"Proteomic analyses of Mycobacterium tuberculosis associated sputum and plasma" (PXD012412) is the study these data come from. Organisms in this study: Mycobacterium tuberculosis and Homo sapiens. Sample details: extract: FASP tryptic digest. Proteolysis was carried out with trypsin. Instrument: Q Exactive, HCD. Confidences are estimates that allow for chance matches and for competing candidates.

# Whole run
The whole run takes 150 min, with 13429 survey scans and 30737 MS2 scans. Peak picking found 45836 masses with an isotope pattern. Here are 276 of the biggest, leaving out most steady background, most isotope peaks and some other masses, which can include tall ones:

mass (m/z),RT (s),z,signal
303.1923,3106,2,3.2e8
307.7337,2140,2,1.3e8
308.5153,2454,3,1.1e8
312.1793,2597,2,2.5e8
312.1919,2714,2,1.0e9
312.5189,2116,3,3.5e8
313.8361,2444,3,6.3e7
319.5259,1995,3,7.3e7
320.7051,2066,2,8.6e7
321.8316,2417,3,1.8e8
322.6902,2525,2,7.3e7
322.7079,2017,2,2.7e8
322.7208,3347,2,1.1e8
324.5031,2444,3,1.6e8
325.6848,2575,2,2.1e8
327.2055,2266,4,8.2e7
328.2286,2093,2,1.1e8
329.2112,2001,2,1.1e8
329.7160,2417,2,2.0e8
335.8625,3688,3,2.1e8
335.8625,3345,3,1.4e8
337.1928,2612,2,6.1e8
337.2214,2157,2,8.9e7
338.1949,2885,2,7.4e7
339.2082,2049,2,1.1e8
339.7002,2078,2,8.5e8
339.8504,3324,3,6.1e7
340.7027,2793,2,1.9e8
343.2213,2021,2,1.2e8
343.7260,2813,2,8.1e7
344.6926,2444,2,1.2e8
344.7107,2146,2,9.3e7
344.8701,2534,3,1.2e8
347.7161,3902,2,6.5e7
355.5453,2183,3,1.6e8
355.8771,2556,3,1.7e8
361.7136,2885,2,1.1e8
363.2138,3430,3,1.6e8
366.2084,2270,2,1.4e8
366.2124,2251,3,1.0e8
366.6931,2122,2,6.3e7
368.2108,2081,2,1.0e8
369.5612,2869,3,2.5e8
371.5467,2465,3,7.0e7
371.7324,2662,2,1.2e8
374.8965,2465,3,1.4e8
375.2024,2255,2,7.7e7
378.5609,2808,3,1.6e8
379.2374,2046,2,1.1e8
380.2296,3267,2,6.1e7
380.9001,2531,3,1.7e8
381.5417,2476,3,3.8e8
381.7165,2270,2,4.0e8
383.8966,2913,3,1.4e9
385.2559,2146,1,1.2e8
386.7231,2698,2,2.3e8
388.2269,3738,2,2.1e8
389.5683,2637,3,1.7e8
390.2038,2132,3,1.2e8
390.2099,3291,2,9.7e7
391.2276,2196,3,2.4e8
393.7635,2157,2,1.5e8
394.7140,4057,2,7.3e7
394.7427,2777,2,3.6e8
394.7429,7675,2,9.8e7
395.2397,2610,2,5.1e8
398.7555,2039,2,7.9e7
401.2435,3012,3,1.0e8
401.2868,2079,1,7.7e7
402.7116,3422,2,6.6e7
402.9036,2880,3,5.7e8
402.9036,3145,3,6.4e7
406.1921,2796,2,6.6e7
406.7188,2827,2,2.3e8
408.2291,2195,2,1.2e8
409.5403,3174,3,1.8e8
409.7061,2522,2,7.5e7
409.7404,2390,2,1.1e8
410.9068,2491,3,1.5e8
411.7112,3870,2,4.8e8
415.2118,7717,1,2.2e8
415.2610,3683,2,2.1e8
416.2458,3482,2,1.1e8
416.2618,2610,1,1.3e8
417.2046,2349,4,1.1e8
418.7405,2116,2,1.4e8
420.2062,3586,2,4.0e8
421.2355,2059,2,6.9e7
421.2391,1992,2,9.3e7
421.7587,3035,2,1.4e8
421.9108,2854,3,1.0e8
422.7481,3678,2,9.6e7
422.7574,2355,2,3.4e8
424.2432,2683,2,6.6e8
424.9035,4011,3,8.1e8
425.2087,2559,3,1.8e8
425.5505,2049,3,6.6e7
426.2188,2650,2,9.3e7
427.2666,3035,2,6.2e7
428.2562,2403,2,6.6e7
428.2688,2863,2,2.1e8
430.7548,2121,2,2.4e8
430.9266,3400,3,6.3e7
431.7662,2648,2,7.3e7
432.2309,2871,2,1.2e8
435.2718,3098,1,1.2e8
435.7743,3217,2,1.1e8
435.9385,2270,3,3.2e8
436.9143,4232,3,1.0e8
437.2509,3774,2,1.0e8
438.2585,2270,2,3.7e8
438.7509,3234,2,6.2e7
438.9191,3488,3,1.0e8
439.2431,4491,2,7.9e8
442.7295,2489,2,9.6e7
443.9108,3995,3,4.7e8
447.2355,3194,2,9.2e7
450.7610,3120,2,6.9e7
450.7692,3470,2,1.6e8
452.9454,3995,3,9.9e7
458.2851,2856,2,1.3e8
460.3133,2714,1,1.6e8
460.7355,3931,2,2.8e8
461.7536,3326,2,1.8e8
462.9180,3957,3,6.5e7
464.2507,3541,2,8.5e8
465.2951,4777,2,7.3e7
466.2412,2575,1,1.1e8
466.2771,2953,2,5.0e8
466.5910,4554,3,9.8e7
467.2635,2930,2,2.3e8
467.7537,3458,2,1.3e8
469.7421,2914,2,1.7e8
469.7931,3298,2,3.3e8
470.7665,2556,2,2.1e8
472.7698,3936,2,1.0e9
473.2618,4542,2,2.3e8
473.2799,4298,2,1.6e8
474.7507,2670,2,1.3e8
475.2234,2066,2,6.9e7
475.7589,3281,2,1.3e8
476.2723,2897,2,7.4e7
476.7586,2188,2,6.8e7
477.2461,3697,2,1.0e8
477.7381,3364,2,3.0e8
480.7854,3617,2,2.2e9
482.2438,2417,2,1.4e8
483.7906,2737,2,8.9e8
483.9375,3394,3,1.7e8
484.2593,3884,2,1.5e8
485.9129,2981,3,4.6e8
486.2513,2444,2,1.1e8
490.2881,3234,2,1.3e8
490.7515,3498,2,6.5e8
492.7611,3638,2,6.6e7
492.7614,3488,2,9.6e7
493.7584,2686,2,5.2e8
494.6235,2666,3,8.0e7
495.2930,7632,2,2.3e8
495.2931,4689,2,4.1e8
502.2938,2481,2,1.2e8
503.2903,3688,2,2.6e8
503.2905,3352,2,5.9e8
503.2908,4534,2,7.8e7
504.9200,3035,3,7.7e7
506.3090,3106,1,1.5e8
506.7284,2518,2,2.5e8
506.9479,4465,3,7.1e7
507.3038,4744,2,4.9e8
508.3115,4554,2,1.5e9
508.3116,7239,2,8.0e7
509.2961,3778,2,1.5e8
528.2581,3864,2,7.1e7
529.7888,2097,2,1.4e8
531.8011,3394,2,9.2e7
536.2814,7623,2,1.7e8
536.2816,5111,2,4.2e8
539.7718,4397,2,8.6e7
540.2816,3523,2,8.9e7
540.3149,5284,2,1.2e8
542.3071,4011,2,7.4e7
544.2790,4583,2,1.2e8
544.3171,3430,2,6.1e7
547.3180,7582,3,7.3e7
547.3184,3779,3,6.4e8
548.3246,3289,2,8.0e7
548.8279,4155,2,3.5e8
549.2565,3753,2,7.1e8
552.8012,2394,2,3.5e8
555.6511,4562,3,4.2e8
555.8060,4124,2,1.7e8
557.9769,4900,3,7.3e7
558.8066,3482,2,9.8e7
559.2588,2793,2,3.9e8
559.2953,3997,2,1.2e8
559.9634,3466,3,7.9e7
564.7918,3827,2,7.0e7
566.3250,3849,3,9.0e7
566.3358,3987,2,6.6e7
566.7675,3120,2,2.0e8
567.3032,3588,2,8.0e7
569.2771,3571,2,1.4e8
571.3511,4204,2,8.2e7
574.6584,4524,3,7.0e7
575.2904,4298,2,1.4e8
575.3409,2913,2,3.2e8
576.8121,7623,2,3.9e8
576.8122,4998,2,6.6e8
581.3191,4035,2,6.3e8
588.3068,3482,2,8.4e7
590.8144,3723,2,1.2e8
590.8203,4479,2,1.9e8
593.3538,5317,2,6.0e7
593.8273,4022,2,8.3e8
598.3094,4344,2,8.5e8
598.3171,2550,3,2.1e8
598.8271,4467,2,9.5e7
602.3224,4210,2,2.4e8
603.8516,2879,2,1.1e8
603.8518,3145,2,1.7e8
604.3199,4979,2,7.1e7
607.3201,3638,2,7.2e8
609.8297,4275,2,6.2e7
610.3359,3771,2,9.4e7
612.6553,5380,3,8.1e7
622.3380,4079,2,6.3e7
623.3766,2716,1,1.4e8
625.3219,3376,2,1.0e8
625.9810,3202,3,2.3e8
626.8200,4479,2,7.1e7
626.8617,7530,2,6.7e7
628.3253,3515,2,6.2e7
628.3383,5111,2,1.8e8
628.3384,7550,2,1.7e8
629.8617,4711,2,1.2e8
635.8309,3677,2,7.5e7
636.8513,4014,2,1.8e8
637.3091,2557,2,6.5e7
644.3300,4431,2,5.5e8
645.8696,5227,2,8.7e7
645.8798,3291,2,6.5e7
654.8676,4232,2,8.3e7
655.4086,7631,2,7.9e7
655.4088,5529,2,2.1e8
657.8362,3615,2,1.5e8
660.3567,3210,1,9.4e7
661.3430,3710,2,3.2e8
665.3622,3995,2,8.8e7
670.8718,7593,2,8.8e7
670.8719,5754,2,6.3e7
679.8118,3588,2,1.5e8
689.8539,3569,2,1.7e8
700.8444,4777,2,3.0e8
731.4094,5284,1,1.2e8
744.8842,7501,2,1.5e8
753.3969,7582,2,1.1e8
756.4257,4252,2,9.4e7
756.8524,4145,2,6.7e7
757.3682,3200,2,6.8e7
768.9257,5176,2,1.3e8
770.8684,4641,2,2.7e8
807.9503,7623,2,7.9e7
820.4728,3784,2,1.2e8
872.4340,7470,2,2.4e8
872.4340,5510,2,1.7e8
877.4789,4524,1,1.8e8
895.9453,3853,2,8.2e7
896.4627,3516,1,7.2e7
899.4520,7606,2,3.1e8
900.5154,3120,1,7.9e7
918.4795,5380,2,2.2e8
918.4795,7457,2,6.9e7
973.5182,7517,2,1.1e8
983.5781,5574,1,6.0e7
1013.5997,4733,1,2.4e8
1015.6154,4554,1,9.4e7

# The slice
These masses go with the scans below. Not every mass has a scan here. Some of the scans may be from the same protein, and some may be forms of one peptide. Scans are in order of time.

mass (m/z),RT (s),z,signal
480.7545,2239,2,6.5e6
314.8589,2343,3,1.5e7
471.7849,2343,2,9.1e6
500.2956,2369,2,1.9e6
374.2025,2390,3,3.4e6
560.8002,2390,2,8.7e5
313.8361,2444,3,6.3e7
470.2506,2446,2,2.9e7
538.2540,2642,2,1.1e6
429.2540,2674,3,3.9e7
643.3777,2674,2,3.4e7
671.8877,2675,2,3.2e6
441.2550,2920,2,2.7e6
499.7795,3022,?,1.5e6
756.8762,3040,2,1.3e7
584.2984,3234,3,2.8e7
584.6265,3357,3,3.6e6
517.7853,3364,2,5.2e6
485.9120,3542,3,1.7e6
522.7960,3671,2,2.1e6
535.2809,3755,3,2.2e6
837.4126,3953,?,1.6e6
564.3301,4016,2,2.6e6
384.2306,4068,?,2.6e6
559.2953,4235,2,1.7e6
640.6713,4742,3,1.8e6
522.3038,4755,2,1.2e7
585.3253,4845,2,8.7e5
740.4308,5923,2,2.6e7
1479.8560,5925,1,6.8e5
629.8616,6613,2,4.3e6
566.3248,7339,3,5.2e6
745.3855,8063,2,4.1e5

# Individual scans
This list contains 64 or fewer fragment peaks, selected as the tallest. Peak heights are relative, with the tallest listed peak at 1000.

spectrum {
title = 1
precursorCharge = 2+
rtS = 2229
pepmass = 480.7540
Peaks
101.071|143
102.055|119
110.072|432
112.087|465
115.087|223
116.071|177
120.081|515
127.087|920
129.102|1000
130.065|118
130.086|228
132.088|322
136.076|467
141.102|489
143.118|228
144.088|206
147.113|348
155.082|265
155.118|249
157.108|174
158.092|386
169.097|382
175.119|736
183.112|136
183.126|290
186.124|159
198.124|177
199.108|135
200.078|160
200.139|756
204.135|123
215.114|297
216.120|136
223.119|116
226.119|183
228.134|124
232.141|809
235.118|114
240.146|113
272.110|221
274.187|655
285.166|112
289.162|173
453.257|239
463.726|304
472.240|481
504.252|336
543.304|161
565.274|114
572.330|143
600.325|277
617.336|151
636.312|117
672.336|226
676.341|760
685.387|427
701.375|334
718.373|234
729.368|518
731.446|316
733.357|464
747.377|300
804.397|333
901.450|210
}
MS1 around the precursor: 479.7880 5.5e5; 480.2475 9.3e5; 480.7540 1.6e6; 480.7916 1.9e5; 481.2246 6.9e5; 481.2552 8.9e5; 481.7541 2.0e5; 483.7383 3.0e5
Interpreted peaks: 175.12 y1; 232.14 y2; 565.27 y4; 636.31 y5; 733.36 y6; 804.40 y7; 543.30 b5; 729.37 b6; 157.11 y1-H2O; 158.09 y1-NH3; 215.11 y2-NH3; 701.38 a6; 472.24 parent-NH3²⁺; 112.09 imm(R-NH3); 120.08 imm(F)
Leading candidate: RAPAFE(cam)GR
ID confidence: 0.40
Other candidates: (cam)-RAPAFEGR (prob. 0.25); other (prob. 0.35)
These differ only in where the modification sits.

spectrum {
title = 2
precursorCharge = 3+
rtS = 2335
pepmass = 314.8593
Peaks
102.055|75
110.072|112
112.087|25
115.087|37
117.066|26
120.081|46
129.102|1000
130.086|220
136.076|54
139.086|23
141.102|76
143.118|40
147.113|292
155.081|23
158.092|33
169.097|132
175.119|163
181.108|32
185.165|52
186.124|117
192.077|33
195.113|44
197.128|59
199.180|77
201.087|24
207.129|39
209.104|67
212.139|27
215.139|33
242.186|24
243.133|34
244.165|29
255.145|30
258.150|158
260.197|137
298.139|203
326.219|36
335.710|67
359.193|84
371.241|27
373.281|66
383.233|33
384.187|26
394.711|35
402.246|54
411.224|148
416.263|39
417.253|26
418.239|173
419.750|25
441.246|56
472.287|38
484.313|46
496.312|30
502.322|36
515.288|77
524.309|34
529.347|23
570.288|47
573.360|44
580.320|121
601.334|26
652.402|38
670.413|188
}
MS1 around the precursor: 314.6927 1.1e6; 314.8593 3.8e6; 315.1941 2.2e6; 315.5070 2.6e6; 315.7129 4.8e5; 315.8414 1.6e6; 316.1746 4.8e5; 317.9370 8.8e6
Interpreted peaks: 147.11 y1; 260.20 y2; 373.28 y3; 502.32 y4; 573.36 y5; 670.41 y6; 335.71 y6²⁺; 441.25 b5; 570.29 b6; 129.10 y1-H2O; 130.09 y1-NH3; 242.19 y2-H2O; 484.31 y4-H2O; 652.40 y6-H2O; 255.15 b3-H2O; 117.07 a2; 298.14 int(PAE); 411.22 int(PAEL); 524.31 int(PAELL); 102.06 imm(E)
Leading candidate: SGKPAELLK
ID confidence: 0.99

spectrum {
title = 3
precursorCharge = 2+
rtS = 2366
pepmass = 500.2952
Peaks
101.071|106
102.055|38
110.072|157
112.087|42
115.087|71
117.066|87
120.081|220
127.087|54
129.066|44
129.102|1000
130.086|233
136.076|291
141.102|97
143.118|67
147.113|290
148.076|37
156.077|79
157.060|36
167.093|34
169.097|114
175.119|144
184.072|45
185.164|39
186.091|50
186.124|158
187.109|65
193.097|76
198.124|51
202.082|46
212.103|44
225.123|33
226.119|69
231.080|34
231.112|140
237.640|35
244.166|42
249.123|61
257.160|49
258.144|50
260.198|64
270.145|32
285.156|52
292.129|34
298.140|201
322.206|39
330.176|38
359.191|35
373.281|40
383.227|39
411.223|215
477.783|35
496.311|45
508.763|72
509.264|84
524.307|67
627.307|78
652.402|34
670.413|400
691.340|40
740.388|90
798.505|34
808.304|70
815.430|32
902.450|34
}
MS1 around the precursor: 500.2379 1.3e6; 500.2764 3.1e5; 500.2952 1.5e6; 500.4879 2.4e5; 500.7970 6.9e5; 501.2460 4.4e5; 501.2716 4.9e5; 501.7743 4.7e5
Relative to scan 2, the neutral mass is about 57.02 Da heavier. Shared peaks include that scan's y1, y2, y3 and y6. Moved by the same mass: scan 2's b6 to 627.31.
Interpreted peaks: 147.11 y1; 260.20 y2; 373.28 y3; 670.41 y6; 798.51 y7; 202.08 b2; 330.18 b3; 627.31 b6; 740.39 b7; 129.10 y1-H2O; 130.09 y1-NH3; 652.40 y6-H2O; 184.07 b2-H2O; 117.07 a1; 298.14 int(PAE); 411.22 int(PAEL); 524.31 int(PAELL); 102.06 imm(E)
Leading candidate: (cam)-SGKPAELLK
ID confidence: 0.70
Other candidates: other (prob. 0.30)

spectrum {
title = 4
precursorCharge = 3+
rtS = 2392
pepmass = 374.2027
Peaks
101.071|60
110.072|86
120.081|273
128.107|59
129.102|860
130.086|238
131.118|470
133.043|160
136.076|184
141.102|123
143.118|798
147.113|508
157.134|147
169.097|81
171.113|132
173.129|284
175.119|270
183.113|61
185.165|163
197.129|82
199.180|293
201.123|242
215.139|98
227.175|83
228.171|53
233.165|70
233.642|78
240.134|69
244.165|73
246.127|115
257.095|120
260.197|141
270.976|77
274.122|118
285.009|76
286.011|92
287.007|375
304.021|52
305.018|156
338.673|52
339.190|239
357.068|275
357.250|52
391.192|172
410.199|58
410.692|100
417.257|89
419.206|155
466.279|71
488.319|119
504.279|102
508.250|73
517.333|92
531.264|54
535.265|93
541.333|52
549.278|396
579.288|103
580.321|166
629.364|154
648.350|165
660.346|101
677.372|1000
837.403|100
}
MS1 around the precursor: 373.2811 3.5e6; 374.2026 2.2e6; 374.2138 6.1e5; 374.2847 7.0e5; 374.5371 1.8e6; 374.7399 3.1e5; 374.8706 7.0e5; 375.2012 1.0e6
Interpreted peaks: 147.11 y1; 417.26 y3; 580.32 y4; 677.37 y5; 339.19 y5²⁺; 837.40 y6; 419.21 y6²⁺; 171.11 b2; 129.10 y1-H2O; 130.09 y1-NH3; 660.35 y5-NH3; 410.69 y6-NH3²⁺; 143.12 a2; 531.26 int(PYNR); 133.04 imm(C(cam)); 136.08 imm(Y)
Leading candidate: AVLC(cam)PYNRK
ID confidence: 0.99

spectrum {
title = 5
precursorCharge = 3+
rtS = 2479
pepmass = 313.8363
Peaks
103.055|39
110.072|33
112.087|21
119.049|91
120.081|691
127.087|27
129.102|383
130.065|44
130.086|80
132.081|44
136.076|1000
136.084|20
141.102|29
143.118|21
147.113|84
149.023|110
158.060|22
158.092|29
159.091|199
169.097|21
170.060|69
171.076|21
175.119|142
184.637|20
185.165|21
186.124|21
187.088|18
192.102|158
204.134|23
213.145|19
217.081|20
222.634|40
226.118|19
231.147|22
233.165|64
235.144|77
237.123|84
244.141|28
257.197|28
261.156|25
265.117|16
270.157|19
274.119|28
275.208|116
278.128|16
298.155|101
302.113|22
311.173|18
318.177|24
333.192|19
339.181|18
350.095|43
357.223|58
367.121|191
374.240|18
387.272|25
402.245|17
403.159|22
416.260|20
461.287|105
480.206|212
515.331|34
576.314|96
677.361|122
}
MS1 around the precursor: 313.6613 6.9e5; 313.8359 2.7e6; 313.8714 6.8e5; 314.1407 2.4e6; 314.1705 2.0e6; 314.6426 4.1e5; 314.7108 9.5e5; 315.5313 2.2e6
Interpreted peaks: 147.11 y1; 275.21 y2; 461.29 y3; 231.15 y3²⁺; 576.31 y4; 677.36 y5; 339.18 y5²⁺; 129.10 y1-H2O; 130.09 y1-NH3; 257.20 y2-H2O; 222.63 y3-NH3²⁺; 235.14 a2; 403.16 int(TDW); 136.08 imm(Y); 159.09 imm(W)
Leading candidate: VYTDWKK
ID confidence: 0.98

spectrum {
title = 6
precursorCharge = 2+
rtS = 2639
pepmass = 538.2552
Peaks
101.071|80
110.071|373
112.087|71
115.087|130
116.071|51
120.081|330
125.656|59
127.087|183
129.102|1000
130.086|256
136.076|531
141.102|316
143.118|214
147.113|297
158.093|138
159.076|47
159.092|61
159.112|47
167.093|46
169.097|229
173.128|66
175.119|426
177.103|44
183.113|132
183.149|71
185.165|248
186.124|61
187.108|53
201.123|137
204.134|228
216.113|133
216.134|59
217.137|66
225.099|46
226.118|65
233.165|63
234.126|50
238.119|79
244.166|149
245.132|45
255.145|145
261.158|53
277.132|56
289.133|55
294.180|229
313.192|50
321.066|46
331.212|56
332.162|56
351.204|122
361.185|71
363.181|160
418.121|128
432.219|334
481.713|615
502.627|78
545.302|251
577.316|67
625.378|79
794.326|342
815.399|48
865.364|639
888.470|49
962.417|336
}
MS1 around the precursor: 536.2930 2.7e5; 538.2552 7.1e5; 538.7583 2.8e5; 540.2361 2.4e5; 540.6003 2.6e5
Interpreted peaks: 175.12 y1; 361.19 y2; 794.33 y5; 865.36 y6; 962.42 y7; 481.71 y7²⁺; 158.09 y1-NH3; 183.15 a2; 112.09 imm(R-NH3)
Leading candidate: LPAC(cam)C(cam)LE(cam)R
ID confidence: 0.90

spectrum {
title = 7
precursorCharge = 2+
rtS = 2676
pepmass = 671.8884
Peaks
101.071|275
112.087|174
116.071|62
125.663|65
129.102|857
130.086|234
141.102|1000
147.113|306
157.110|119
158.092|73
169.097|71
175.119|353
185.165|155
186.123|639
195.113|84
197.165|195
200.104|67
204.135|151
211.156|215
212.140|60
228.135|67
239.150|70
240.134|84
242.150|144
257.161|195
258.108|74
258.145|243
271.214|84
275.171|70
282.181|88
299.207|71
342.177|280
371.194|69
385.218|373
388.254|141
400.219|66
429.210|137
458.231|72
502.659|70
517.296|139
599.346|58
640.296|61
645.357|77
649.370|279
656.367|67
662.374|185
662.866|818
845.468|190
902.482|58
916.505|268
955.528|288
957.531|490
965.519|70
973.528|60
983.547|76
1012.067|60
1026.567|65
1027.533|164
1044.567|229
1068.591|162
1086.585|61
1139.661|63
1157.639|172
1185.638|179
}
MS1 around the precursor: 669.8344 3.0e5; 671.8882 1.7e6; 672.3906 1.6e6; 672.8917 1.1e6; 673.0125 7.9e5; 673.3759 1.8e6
Interpreted peaks: 147.11 y1; 275.17 y2; 388.25 y3; 517.30 y4; 645.36 y5; 845.47 y7; 916.51 y8; 1044.57 y9; 1157.64 y10; 186.12 b1; 299.21 b2; 599.35 b5; 955.53 b8; 1068.59 b9; 129.10 y1-H2O; 130.09 y1-NH3; 257.16 y2-H2O; 258.15 y2-NH3; 1026.57 y9-H2O; 1027.53 y9-NH3; 282.18 b2-NH3; 271.21 a2; 371.19 int(QEL); 400.22 int(QATV); 101.07 imm(Q)
Leading candidate: (cam)-KLQATVQELQK
ID confidence: 0.50
Other candidates: K(cam)LQATVQELQK (prob. 0.35)
These differ only in where the modification sits.

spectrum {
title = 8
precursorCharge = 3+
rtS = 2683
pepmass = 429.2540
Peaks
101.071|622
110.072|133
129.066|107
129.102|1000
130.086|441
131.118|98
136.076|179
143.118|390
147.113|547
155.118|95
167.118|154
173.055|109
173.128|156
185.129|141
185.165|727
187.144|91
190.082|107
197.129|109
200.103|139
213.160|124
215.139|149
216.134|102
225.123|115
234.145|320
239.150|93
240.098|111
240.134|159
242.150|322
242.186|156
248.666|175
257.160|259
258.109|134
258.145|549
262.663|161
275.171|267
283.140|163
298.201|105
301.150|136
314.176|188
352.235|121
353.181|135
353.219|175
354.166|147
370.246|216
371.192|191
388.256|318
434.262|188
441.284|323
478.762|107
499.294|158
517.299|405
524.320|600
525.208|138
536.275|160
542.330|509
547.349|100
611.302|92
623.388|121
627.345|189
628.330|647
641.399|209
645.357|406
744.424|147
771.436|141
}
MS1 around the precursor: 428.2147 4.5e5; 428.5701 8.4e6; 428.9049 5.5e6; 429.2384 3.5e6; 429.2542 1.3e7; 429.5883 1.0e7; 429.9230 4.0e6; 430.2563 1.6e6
Interpreted peaks: 147.11 y1; 275.17 y2; 388.26 y3; 517.30 y4; 645.36 y5; 744.42 y6; 242.19 b2; 370.25 b3; 441.28 b4; 542.33 b5; 641.40 b6; 129.10 y1-H2O; 130.09 y1-NH3; 257.16 y2-H2O; 258.15 y2-NH3; 627.35 y5-H2O; 628.33 y5-NH3; 314.18 y5-H2O²⁺; 352.24 b3-H2O; 353.22 b3-NH3; 524.32 b5-H2O; 262.66 b5-H2O²⁺; 623.39 b6-H2O; 200.10 int(QA); 240.10 int(QE-H2O); 242.15 int(LQ); 258.11 int(QE); 283.14 int(QAT-H2O); 301.15 int(QAT); 353.18 int(QEL-H2O); 371.19 int(QEL); 101.07 imm(Q)
Leading candidate: KLQATVQELQK
ID confidence: 0.99

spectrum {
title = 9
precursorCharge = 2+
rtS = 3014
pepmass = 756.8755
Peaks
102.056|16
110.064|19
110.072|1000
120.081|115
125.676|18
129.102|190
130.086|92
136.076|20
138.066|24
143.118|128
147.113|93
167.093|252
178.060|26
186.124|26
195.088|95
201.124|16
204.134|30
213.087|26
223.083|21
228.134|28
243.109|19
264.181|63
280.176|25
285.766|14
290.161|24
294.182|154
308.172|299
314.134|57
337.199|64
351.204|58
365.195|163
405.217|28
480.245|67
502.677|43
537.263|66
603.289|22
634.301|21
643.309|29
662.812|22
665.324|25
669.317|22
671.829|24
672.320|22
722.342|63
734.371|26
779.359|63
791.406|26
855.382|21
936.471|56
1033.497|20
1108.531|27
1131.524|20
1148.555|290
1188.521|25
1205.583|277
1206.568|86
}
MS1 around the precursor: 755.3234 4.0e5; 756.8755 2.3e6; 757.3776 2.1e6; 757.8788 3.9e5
Interpreted peaks: none
Leading candidate: not identified

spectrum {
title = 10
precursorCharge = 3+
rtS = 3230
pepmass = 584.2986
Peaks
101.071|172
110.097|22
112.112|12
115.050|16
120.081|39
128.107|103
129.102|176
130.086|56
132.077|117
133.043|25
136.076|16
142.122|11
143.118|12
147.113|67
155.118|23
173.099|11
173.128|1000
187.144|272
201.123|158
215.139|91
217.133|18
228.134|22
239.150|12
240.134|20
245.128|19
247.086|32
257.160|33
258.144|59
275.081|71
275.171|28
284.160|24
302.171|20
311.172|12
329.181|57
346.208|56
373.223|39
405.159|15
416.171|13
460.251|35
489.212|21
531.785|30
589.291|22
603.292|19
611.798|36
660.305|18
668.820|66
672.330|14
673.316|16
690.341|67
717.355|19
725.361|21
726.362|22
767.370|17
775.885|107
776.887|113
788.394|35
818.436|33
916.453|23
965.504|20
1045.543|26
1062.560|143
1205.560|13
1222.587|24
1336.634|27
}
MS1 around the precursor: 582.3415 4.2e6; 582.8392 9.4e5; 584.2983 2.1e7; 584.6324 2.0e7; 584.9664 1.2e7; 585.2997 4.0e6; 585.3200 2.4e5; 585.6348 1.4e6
Interpreted peaks: 147.11 y1; 275.17 y2; 346.21 y3; 460.25 y4; 589.29 y5; 690.34 y6; 818.44 y7; 965.50 y8; 1062.56 y9; 531.79 y9²⁺; 1222.59 y10; 611.80 y10²⁺; 1336.63 y11; 668.82 y11²⁺; 725.36 y12²⁺; 775.89 y13²⁺; 201.12 b2; 302.17 b3; 129.10 y1-H2O; 130.09 y1-NH3; 257.16 y2-H2O; 258.14 y2-NH3; 329.18 y3-NH3; 672.33 y6-H2O; 673.32 y6-NH3; 1205.56 y10-NH3; 660.31 y11-NH3²⁺; 767.37 y13-NH3²⁺; 284.16 b3-H2O; 173.13 a2; 187.14 int(TI-CO); 215.14 int(TI); 217.13 int(PF-CO); 228.13 int(IN); 245.13 int(PF); 247.09 int(NC(cam)-CO); 275.08 int(NC(cam)); 373.22 int(PFK); 405.16 int(C(cam)PF); 489.21 int(TINC(cam)); 717.36 int(PFKTEN); 101.07 imm(Q); 120.08 imm(F); 133.04 imm(C(cam))
Leading candidate: TVTINC(cam)PFKTENAQK
ID confidence: 0.99

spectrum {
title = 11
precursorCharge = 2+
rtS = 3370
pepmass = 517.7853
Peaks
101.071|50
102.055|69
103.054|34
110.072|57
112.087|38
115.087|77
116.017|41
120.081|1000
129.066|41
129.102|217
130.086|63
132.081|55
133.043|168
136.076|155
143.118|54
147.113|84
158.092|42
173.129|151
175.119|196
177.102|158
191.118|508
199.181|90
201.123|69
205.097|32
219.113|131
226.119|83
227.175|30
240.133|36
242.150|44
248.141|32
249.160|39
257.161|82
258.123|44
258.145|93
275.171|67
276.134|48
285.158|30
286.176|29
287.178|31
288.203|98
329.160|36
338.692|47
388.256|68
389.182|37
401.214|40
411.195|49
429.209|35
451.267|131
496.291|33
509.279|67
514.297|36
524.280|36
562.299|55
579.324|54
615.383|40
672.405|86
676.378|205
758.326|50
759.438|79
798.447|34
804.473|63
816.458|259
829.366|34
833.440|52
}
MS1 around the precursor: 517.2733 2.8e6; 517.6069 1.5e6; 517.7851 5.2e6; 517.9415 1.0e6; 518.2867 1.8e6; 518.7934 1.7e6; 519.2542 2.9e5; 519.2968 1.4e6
Interpreted peaks: 147.11 y1; 275.17 y2; 388.26 y3; 615.38 y6; 672.41 y7; 759.44 y8; 816.46 y9; 219.11 b2; 276.13 b3; 129.10 y1-H2O; 130.09 y1-NH3; 257.16 y2-H2O; 258.15 y2-NH3; 798.45 y9-H2O; 258.12 b3-H2O; 191.12 a2; 248.14 a3; 177.10 int(FG-CO); 199.18 int(LL-CO); 205.10 int(FG); 227.18 int(LL); 242.15 int(LQ); 285.16 int(GGGL); 101.07 imm(Q); 120.08 imm(F)
Leading candidate: AFGSGGGLLQK
ID confidence: 0.99

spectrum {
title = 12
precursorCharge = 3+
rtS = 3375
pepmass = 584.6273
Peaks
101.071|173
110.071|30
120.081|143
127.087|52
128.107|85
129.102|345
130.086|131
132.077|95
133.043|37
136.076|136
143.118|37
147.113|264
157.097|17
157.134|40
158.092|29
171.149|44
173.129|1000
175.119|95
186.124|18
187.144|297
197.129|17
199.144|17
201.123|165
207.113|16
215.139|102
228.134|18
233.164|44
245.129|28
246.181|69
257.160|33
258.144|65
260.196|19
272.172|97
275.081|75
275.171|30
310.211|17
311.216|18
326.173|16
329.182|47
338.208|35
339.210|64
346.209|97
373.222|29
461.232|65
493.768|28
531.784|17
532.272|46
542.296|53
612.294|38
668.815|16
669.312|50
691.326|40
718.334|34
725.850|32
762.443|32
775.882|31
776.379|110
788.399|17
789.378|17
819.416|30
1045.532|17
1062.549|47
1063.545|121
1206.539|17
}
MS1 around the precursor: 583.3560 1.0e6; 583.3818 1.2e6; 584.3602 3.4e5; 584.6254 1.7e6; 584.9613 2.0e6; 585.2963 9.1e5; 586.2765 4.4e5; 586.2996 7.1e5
Compared with scan 10, this peptide measures about 0.99 Da heavier. Shared peaks include scan 10's b2, y1, y2 and y3. Shifted by that mass, divided by the ion's charge: scan 10's y4 to 461.23, y6 to 691.33, y7 to 819.42, y9 to 1063.55, y9²⁺ to 532.27.
Interpreted peaks: 147.11 y1; 275.17 y2; 346.21 y3; 461.23 y4; 691.33 y6; 819.42 y7; 1063.55 y9; 532.27 y9²⁺; 612.29 y10²⁺; 669.31 y11²⁺; 725.85 y12²⁺; 776.38 y13²⁺; 201.12 b2; 129.10 y1-H2O; 130.09 y1-NH3; 257.16 y2-H2O; 258.14 y2-NH3; 329.18 y3-NH3; 1045.53 y9-H2O; 1206.54 y10-NH3; 173.13 a2; 187.14 int(TI-CO); 197.13 int(TI-H2O); 215.14 int(TI); 228.13 int(IN); 245.13 int(PF); 275.08 int(NC(cam)); 373.22 int(PFK); 101.07 imm(Q); 120.08 imm(F); 133.04 imm(C(cam))
Leading candidate: TVTINC(cam)PFKTEN(deam)AQK
ID confidence: 0.99

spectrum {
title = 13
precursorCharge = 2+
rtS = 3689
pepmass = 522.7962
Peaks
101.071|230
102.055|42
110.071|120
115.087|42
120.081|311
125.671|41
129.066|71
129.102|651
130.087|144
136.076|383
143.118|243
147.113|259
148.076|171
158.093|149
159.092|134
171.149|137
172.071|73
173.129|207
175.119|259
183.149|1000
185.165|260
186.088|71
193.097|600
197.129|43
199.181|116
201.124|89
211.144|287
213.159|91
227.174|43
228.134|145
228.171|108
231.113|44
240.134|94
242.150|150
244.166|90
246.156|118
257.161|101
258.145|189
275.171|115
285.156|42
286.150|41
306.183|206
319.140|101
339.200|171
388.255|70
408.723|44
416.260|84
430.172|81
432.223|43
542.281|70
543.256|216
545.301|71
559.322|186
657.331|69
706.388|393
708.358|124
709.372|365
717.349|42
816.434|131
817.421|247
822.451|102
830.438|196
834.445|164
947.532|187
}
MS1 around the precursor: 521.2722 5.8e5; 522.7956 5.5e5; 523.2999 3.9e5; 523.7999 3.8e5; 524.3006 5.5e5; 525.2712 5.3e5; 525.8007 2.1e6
Interpreted peaks: 147.11 y1; 275.17 y2; 388.26 y3; 559.32 y5; 706.39 y6; 834.45 y7; 947.53 y8; 211.14 b2; 339.20 b3; 657.33 b6; 129.10 y1-H2O; 130.09 y1-NH3; 257.16 y2-H2O; 258.15 y2-NH3; 817.42 y7-NH3; 183.15 a2; 285.16 int(GNL); 319.14 int(FGN); 432.22 int(FGNL); 101.07 imm(Q); 120.08 imm(F)
Leading candidate: PLQFGNLQK
ID confidence: 0.99

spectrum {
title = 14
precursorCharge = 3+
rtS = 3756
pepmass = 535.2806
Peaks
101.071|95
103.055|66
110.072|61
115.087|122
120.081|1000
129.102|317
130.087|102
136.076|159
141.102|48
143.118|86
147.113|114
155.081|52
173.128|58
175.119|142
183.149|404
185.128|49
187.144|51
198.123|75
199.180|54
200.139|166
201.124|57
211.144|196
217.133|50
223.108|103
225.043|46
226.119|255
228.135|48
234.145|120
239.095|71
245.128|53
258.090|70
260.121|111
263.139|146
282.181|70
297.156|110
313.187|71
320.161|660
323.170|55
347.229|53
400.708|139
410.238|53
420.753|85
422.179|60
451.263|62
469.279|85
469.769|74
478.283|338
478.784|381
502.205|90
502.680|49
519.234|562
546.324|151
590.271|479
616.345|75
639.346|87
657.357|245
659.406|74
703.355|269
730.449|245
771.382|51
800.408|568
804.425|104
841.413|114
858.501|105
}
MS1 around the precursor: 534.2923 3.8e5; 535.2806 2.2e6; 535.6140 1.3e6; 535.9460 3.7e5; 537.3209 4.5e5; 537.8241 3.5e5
Interpreted peaks: 175.12 y1; 422.18 y3; 519.23 y4; 260.12 y4²⁺; 590.27 y5; 703.36 y6; 800.41 y7; 400.71 y7²⁺; 657.36 b7; 804.43 b8; 502.21 y4-NH3; 639.35 b7-H2O; 282.18 int(PLA); 120.08 imm(F)
Leading candidate: STKGPSVFPLAPC(cam)SR
ID confidence: 0.99

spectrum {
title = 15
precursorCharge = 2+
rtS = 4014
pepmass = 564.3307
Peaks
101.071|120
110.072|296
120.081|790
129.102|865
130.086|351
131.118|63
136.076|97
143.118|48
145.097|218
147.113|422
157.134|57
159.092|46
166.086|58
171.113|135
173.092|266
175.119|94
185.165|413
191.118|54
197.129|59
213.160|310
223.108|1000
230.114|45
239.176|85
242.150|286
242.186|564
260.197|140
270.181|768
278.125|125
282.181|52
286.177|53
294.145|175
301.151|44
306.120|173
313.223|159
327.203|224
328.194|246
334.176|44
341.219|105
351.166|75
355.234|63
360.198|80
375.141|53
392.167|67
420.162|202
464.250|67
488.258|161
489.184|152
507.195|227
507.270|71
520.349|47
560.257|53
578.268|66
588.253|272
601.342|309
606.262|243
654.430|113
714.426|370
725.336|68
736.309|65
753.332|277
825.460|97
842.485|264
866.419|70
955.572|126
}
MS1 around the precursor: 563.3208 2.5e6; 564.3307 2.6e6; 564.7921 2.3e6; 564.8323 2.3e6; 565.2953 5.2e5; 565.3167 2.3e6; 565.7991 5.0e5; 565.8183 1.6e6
Interpreted peaks: 175.12 y1; 360.20 y3; 488.26 y4; 601.34 y5; 714.43 y6; 842.49 y7; 955.57 y8; 173.09 b2; 286.18 b3; 825.46 y7-NH3; 145.10 a2; 101.07 imm(Q)
Leading candidate: TALQLLQANR
ID confidence: 0.99

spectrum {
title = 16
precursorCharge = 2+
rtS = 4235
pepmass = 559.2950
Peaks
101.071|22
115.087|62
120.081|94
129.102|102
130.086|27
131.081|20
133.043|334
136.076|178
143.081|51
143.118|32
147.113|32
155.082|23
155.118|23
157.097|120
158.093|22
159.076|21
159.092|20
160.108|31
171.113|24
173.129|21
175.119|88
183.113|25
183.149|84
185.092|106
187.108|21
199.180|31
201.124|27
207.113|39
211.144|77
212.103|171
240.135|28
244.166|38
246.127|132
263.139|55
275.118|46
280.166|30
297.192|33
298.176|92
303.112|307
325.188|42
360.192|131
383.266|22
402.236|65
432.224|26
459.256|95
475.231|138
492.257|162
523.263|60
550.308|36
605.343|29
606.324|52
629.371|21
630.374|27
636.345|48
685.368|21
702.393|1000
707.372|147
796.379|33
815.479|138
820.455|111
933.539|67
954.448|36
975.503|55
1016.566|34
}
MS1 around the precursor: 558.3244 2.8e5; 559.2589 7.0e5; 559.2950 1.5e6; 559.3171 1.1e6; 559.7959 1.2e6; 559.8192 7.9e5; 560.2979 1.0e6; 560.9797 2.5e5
Interpreted peaks: 175.12 y1; 492.26 y4; 605.34 y5; 702.39 y6; 815.48 y7; 975.50 y8; 143.08 b2; 303.11 b3; 158.09 y1-NH3; 475.23 y4-NH3; 685.37 y6-NH3; 115.09 a2; 275.12 a3; 155.08 int(PG); 183.15 int(LP-CO); 211.14 int(LP); 133.04 imm(C(cam)); 136.08 imm(Y)
Leading candidate: AAC(cam)LPLPGYR
ID confidence: 0.99

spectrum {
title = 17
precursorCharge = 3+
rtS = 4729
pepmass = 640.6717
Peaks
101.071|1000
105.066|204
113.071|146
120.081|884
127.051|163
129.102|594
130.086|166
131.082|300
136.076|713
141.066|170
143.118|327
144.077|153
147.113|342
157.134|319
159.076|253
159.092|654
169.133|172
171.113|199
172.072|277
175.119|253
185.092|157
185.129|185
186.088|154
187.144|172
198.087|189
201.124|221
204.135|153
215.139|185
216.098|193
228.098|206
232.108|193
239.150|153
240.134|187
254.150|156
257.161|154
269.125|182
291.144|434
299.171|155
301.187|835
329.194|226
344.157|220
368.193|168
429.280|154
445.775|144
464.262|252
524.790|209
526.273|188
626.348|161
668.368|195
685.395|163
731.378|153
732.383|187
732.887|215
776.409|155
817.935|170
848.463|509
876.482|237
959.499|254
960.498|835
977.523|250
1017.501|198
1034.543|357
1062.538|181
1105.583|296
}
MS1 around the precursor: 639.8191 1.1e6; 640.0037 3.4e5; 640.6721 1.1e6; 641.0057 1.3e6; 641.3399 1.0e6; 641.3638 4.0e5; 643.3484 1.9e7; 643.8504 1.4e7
Interpreted peaks: 147.11 y1; 204.14 y2; 301.19 y3; 429.28 y4; 685.40 y6; 848.46 y7; 1034.54 y8; 1105.58 y9; 732.38 y13²⁺; 159.08 b2; 344.16 b4; 129.10 y1-H2O; 130.09 y1-NH3; 668.37 y6-NH3; 141.07 b2-H2O; 269.13 b3-H2O; 131.08 a2; 960.50 parent²⁺; 299.17 int(QGI); 101.07 imm(Q); 136.08 imm(Y); 159.09 imm(W); 732.89 y13²⁺ isotope
Leading candidate: ASQGISSALAWYQQKPGK
ID confidence: 0.99

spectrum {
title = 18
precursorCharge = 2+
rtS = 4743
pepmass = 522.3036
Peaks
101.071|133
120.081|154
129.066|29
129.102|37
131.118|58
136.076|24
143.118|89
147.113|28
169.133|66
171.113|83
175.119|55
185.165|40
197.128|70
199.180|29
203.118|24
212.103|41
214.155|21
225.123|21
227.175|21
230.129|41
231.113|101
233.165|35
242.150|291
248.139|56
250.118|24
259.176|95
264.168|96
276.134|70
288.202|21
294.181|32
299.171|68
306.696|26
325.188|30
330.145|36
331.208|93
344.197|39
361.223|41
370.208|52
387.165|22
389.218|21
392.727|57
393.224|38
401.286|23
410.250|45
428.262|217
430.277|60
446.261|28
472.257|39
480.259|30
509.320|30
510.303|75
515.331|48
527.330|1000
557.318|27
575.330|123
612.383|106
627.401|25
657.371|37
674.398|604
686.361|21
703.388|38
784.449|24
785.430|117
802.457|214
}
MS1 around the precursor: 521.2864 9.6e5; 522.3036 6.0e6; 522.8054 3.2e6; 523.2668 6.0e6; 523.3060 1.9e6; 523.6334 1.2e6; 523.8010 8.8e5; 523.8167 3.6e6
Interpreted peaks: 331.21 y3; 430.28 y4; 527.33 y5; 264.17 y5²⁺; 674.40 y6; 802.46 y7; 129.07 b2; 242.15 b3; 370.21 b4; 510.30 y5-NH3; 657.37 y6-NH3; 785.43 y7-NH3; 101.07 a2; 214.16 a3; 143.12 int(GL-CO); 169.13 int(PV-CO); 171.11 int(GL); 197.13 int(PV); 248.14 int(QF-CO); 276.13 int(QF); 299.17 int(GLQ); 344.20 int(FPV); 389.22 int(LQF); 410.25 int(PVGR); 472.26 int(QFPV); 120.08 imm(F)
Leading candidate: AGLQFPVGRV
ID confidence: 0.99

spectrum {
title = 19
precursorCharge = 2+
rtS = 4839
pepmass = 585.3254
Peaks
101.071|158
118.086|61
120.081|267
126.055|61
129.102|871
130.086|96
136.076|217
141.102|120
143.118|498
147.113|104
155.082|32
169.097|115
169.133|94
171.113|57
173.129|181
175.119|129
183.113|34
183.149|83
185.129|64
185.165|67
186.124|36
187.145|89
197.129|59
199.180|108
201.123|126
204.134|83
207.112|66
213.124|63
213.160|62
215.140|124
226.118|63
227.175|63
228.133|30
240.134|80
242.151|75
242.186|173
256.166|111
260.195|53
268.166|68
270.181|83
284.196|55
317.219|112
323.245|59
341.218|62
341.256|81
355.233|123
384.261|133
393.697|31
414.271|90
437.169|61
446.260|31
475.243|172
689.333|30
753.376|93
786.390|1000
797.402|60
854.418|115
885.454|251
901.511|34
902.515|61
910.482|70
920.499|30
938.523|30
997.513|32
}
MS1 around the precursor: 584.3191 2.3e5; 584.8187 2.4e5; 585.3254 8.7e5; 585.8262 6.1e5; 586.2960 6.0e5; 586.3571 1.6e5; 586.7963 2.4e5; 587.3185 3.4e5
Interpreted peaks: 175.12 y1; 475.24 y3; 689.33 y5; 786.39 y6; 393.70 y6²⁺; 885.45 y7; 384.26 b3; 268.17 b2-NH3; 129.10 a1
Leading candidate: (carb)-IKVPVDWNR
ID confidence: 0.75
Other candidates: IK(carb)VPVDWNR (prob. 0.10); other (prob. 0.15)
These differ only in where the modification sits.

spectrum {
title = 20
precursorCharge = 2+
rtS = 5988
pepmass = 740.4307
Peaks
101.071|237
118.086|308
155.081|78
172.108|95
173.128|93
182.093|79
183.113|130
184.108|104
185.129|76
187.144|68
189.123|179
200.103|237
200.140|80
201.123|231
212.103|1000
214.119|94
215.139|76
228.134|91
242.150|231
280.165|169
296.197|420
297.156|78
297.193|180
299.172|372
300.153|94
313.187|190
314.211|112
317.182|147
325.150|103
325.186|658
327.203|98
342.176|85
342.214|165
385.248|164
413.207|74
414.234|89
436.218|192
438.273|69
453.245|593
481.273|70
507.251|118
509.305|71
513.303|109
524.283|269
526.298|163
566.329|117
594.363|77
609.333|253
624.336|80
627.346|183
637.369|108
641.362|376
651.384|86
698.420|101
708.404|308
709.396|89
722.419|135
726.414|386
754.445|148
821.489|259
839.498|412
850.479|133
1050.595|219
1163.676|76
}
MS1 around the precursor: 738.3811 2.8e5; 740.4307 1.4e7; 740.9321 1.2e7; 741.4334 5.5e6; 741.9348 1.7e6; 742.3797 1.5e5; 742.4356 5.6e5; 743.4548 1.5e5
Interpreted peaks: 118.09 y1; 189.12 y2; 317.18 y3; 641.36 y6; 754.45 y7; 201.12 b2; 314.21 b3; 385.25 b4; 513.30 b5; 627.35 b7; 726.41 b8; 839.50 b9; 1050.60 b11; 1163.68 b12; 299.17 y3-H2O; 300.15 y3-NH3; 624.34 y6-NH3; 183.11 b2-H2O; 296.20 b3-H2O; 609.33 b7-H2O; 708.40 b8-H2O; 821.49 b9-H2O; 173.13 a2; 698.42 a8; 172.11 int(AQ-CO); 184.11 int(PN-CO); 185.13 int(IA); 187.14 int(TI-CO); 200.10 int(AQ); 200.14 int(NI-CO); 212.10 int(PN); 214.12 int(GGV); 215.14 int(TI); 228.13 int(NI); 242.15 int(IQ); 313.19 int(IAQ); 325.19 int(LPN); 327.20 int(GGVL); 342.18 int(QGGV); 414.23 int(TIAQ); 438.27 int(LPNI); 453.25 int(PNIQ); 524.28 int(PNIQA); 101.07 imm(Q)
Leading candidate: VTIAQGGVLPNIQAV
ID confidence: 0.99

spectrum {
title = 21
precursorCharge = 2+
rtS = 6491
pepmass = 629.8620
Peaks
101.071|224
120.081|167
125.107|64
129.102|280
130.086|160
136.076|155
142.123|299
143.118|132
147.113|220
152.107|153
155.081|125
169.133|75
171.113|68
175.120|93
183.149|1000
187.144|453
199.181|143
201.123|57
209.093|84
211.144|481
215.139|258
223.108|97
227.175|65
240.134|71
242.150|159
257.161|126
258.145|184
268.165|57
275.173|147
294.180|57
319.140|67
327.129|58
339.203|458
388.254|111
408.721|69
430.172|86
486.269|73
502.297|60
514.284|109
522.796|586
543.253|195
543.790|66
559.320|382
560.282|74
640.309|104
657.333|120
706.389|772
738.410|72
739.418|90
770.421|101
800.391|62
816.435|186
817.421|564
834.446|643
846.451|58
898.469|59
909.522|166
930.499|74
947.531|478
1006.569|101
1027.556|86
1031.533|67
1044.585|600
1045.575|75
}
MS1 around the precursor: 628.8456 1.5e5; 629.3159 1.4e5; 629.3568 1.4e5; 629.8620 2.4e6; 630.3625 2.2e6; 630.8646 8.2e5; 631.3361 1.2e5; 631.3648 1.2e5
Relative to scan 13, the neutral mass is about 214.13 Da heavier. Recurring here: that scan's y1, y2, y3, y5, y6, y7 and y8.
Interpreted peaks: 147.11 y1; 275.17 y2; 388.25 y3; 502.30 y4; 559.32 y5; 706.39 y6; 834.45 y7; 947.53 y8; 1044.59 y9; 522.80 y9²⁺; 215.14 b2; 129.10 y1-H2O; 130.09 y1-NH3; 257.16 y2-H2O; 258.15 y2-NH3; 817.42 y7-NH3; 930.50 y8-NH3; 1027.56 y9-NH3; 514.28 y9-NH3²⁺; 294.18 b3-H2O; 739.42 b7-H2O; 187.14 a2; 183.15 int(PL-CO); 211.14 int(PL); 242.15 int(LQ); 319.14 int(FGN); 339.20 int(PLQ); 486.27 int(PLQF); 657.33 int(PLQFGN); 101.07 imm(Q); 120.08 imm(F)
Leading candidate: LTPLQFGNLQK
ID confidence: 0.99

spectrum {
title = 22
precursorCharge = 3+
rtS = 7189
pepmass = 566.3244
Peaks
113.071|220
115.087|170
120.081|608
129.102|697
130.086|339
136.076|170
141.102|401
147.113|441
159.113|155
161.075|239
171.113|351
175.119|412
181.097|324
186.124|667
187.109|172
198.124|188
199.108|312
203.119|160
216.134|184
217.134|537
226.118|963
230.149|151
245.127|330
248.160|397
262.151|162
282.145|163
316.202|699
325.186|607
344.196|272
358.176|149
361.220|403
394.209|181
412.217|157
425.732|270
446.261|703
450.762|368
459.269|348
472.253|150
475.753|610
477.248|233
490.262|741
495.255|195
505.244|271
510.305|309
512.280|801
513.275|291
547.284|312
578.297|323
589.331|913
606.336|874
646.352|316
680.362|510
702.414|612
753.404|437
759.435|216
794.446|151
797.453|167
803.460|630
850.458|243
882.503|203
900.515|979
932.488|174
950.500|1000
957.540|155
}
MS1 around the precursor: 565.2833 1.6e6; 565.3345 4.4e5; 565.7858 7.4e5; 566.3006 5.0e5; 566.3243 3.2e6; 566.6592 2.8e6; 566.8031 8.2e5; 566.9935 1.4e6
Interpreted peaks: none
Leading candidate: no reliable match

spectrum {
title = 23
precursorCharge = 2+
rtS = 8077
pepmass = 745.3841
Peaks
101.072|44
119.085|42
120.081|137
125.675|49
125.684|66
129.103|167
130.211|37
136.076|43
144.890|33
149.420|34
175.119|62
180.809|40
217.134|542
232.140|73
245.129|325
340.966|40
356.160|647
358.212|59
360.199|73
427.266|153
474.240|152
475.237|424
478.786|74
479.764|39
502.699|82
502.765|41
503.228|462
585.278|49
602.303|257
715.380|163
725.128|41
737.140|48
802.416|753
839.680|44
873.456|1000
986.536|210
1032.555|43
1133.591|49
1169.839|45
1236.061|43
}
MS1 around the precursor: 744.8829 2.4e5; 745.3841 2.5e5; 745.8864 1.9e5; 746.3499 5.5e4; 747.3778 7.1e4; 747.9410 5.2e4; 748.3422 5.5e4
Interpreted peaks: none
Leading candidate: unassigned

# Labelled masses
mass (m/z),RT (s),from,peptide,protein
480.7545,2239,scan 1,RAPAFE(cam)GR (only a guess),"PIGR, if the peptide is right"
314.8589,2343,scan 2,SGKPAELLK,TKT
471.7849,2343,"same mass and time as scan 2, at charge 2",SGKPAELLK,TKT
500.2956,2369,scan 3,(cam)-SGKPAELLK (uncertain),"TKT, if the peptide is right"
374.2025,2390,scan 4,AVLC(cam)PYNRK,PIGR
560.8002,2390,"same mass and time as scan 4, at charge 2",AVLC(cam)PYNRK,PIGR
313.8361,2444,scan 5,VYTDWKK,ORM1
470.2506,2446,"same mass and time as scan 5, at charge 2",VYTDWKK,ORM1
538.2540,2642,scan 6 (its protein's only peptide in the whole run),LPAC(cam)C(cam)LE(cam)R,CACNA1G (rests on one peptide)
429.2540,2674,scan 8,KLQATVQELQK,CORO1A
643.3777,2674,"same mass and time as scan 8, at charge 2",KLQATVQELQK,CORO1A
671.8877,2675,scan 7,(cam)-KLQATVQELQK (site uncertain),CORO1A
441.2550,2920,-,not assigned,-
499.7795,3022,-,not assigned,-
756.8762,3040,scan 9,not assigned,-
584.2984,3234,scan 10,TVTINC(cam)PFKTENAQK,PIGR
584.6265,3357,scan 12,TVTINC(cam)PFKTEN(deam)AQK,PIGR
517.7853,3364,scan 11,AFGSGGGLLQK,NAMPT
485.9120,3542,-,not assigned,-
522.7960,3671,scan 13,PLQFGNLQK,MUC5B
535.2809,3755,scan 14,STKGPSVFPLAPC(cam)SR,IGHG3 (or a close relative)
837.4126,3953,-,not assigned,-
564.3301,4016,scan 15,TALQLLQANR,VAT1
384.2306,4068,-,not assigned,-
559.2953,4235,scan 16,AAC(cam)LPLPGYR,LCP1
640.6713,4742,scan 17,ASQGISSALAWYQQKPGK,IGKV1D-13
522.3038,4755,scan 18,AGLQFPVGRV,H2AC6 (or a close relative)
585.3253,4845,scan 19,(carb)-IKVPVDWNR (site uncertain),LCP1
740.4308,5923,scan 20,VTIAQGGVLPNIQAV,H2AC6 (or a close relative)
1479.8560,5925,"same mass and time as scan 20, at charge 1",VTIAQGGVLPNIQAV,H2AC6 (or a close relative)
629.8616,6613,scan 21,LTPLQFGNLQK,MUC5B
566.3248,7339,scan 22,not assigned,-
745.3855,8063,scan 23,not assigned,-

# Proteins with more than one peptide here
- Scans 4, 10 and 12: 2 peptides of Polymeric immunoglobulin receptor (PIGR, P01833). These scans cover residues 147-161 and 368-376 of its 764 residues. Scan 1 may belong here too.
- Scans 13 and 21: 2 peptides of Mucin-5B (MUC5B, Q9HC84). These scans cover residues 226-236 of its 5762 residues.
- Scans 16 and 19: 2 peptides of Plastin-2 (LCP1, P13796). These scans cover residues 40-49 and 433-441 of its 627 residues.
- Scans 18 and 20: 2 peptides of Histone H2A type 1-C (H2AC6, Q93077). These scans cover residues 22-31 and 101-115 of its 130 residues. Each could also come from a close relative.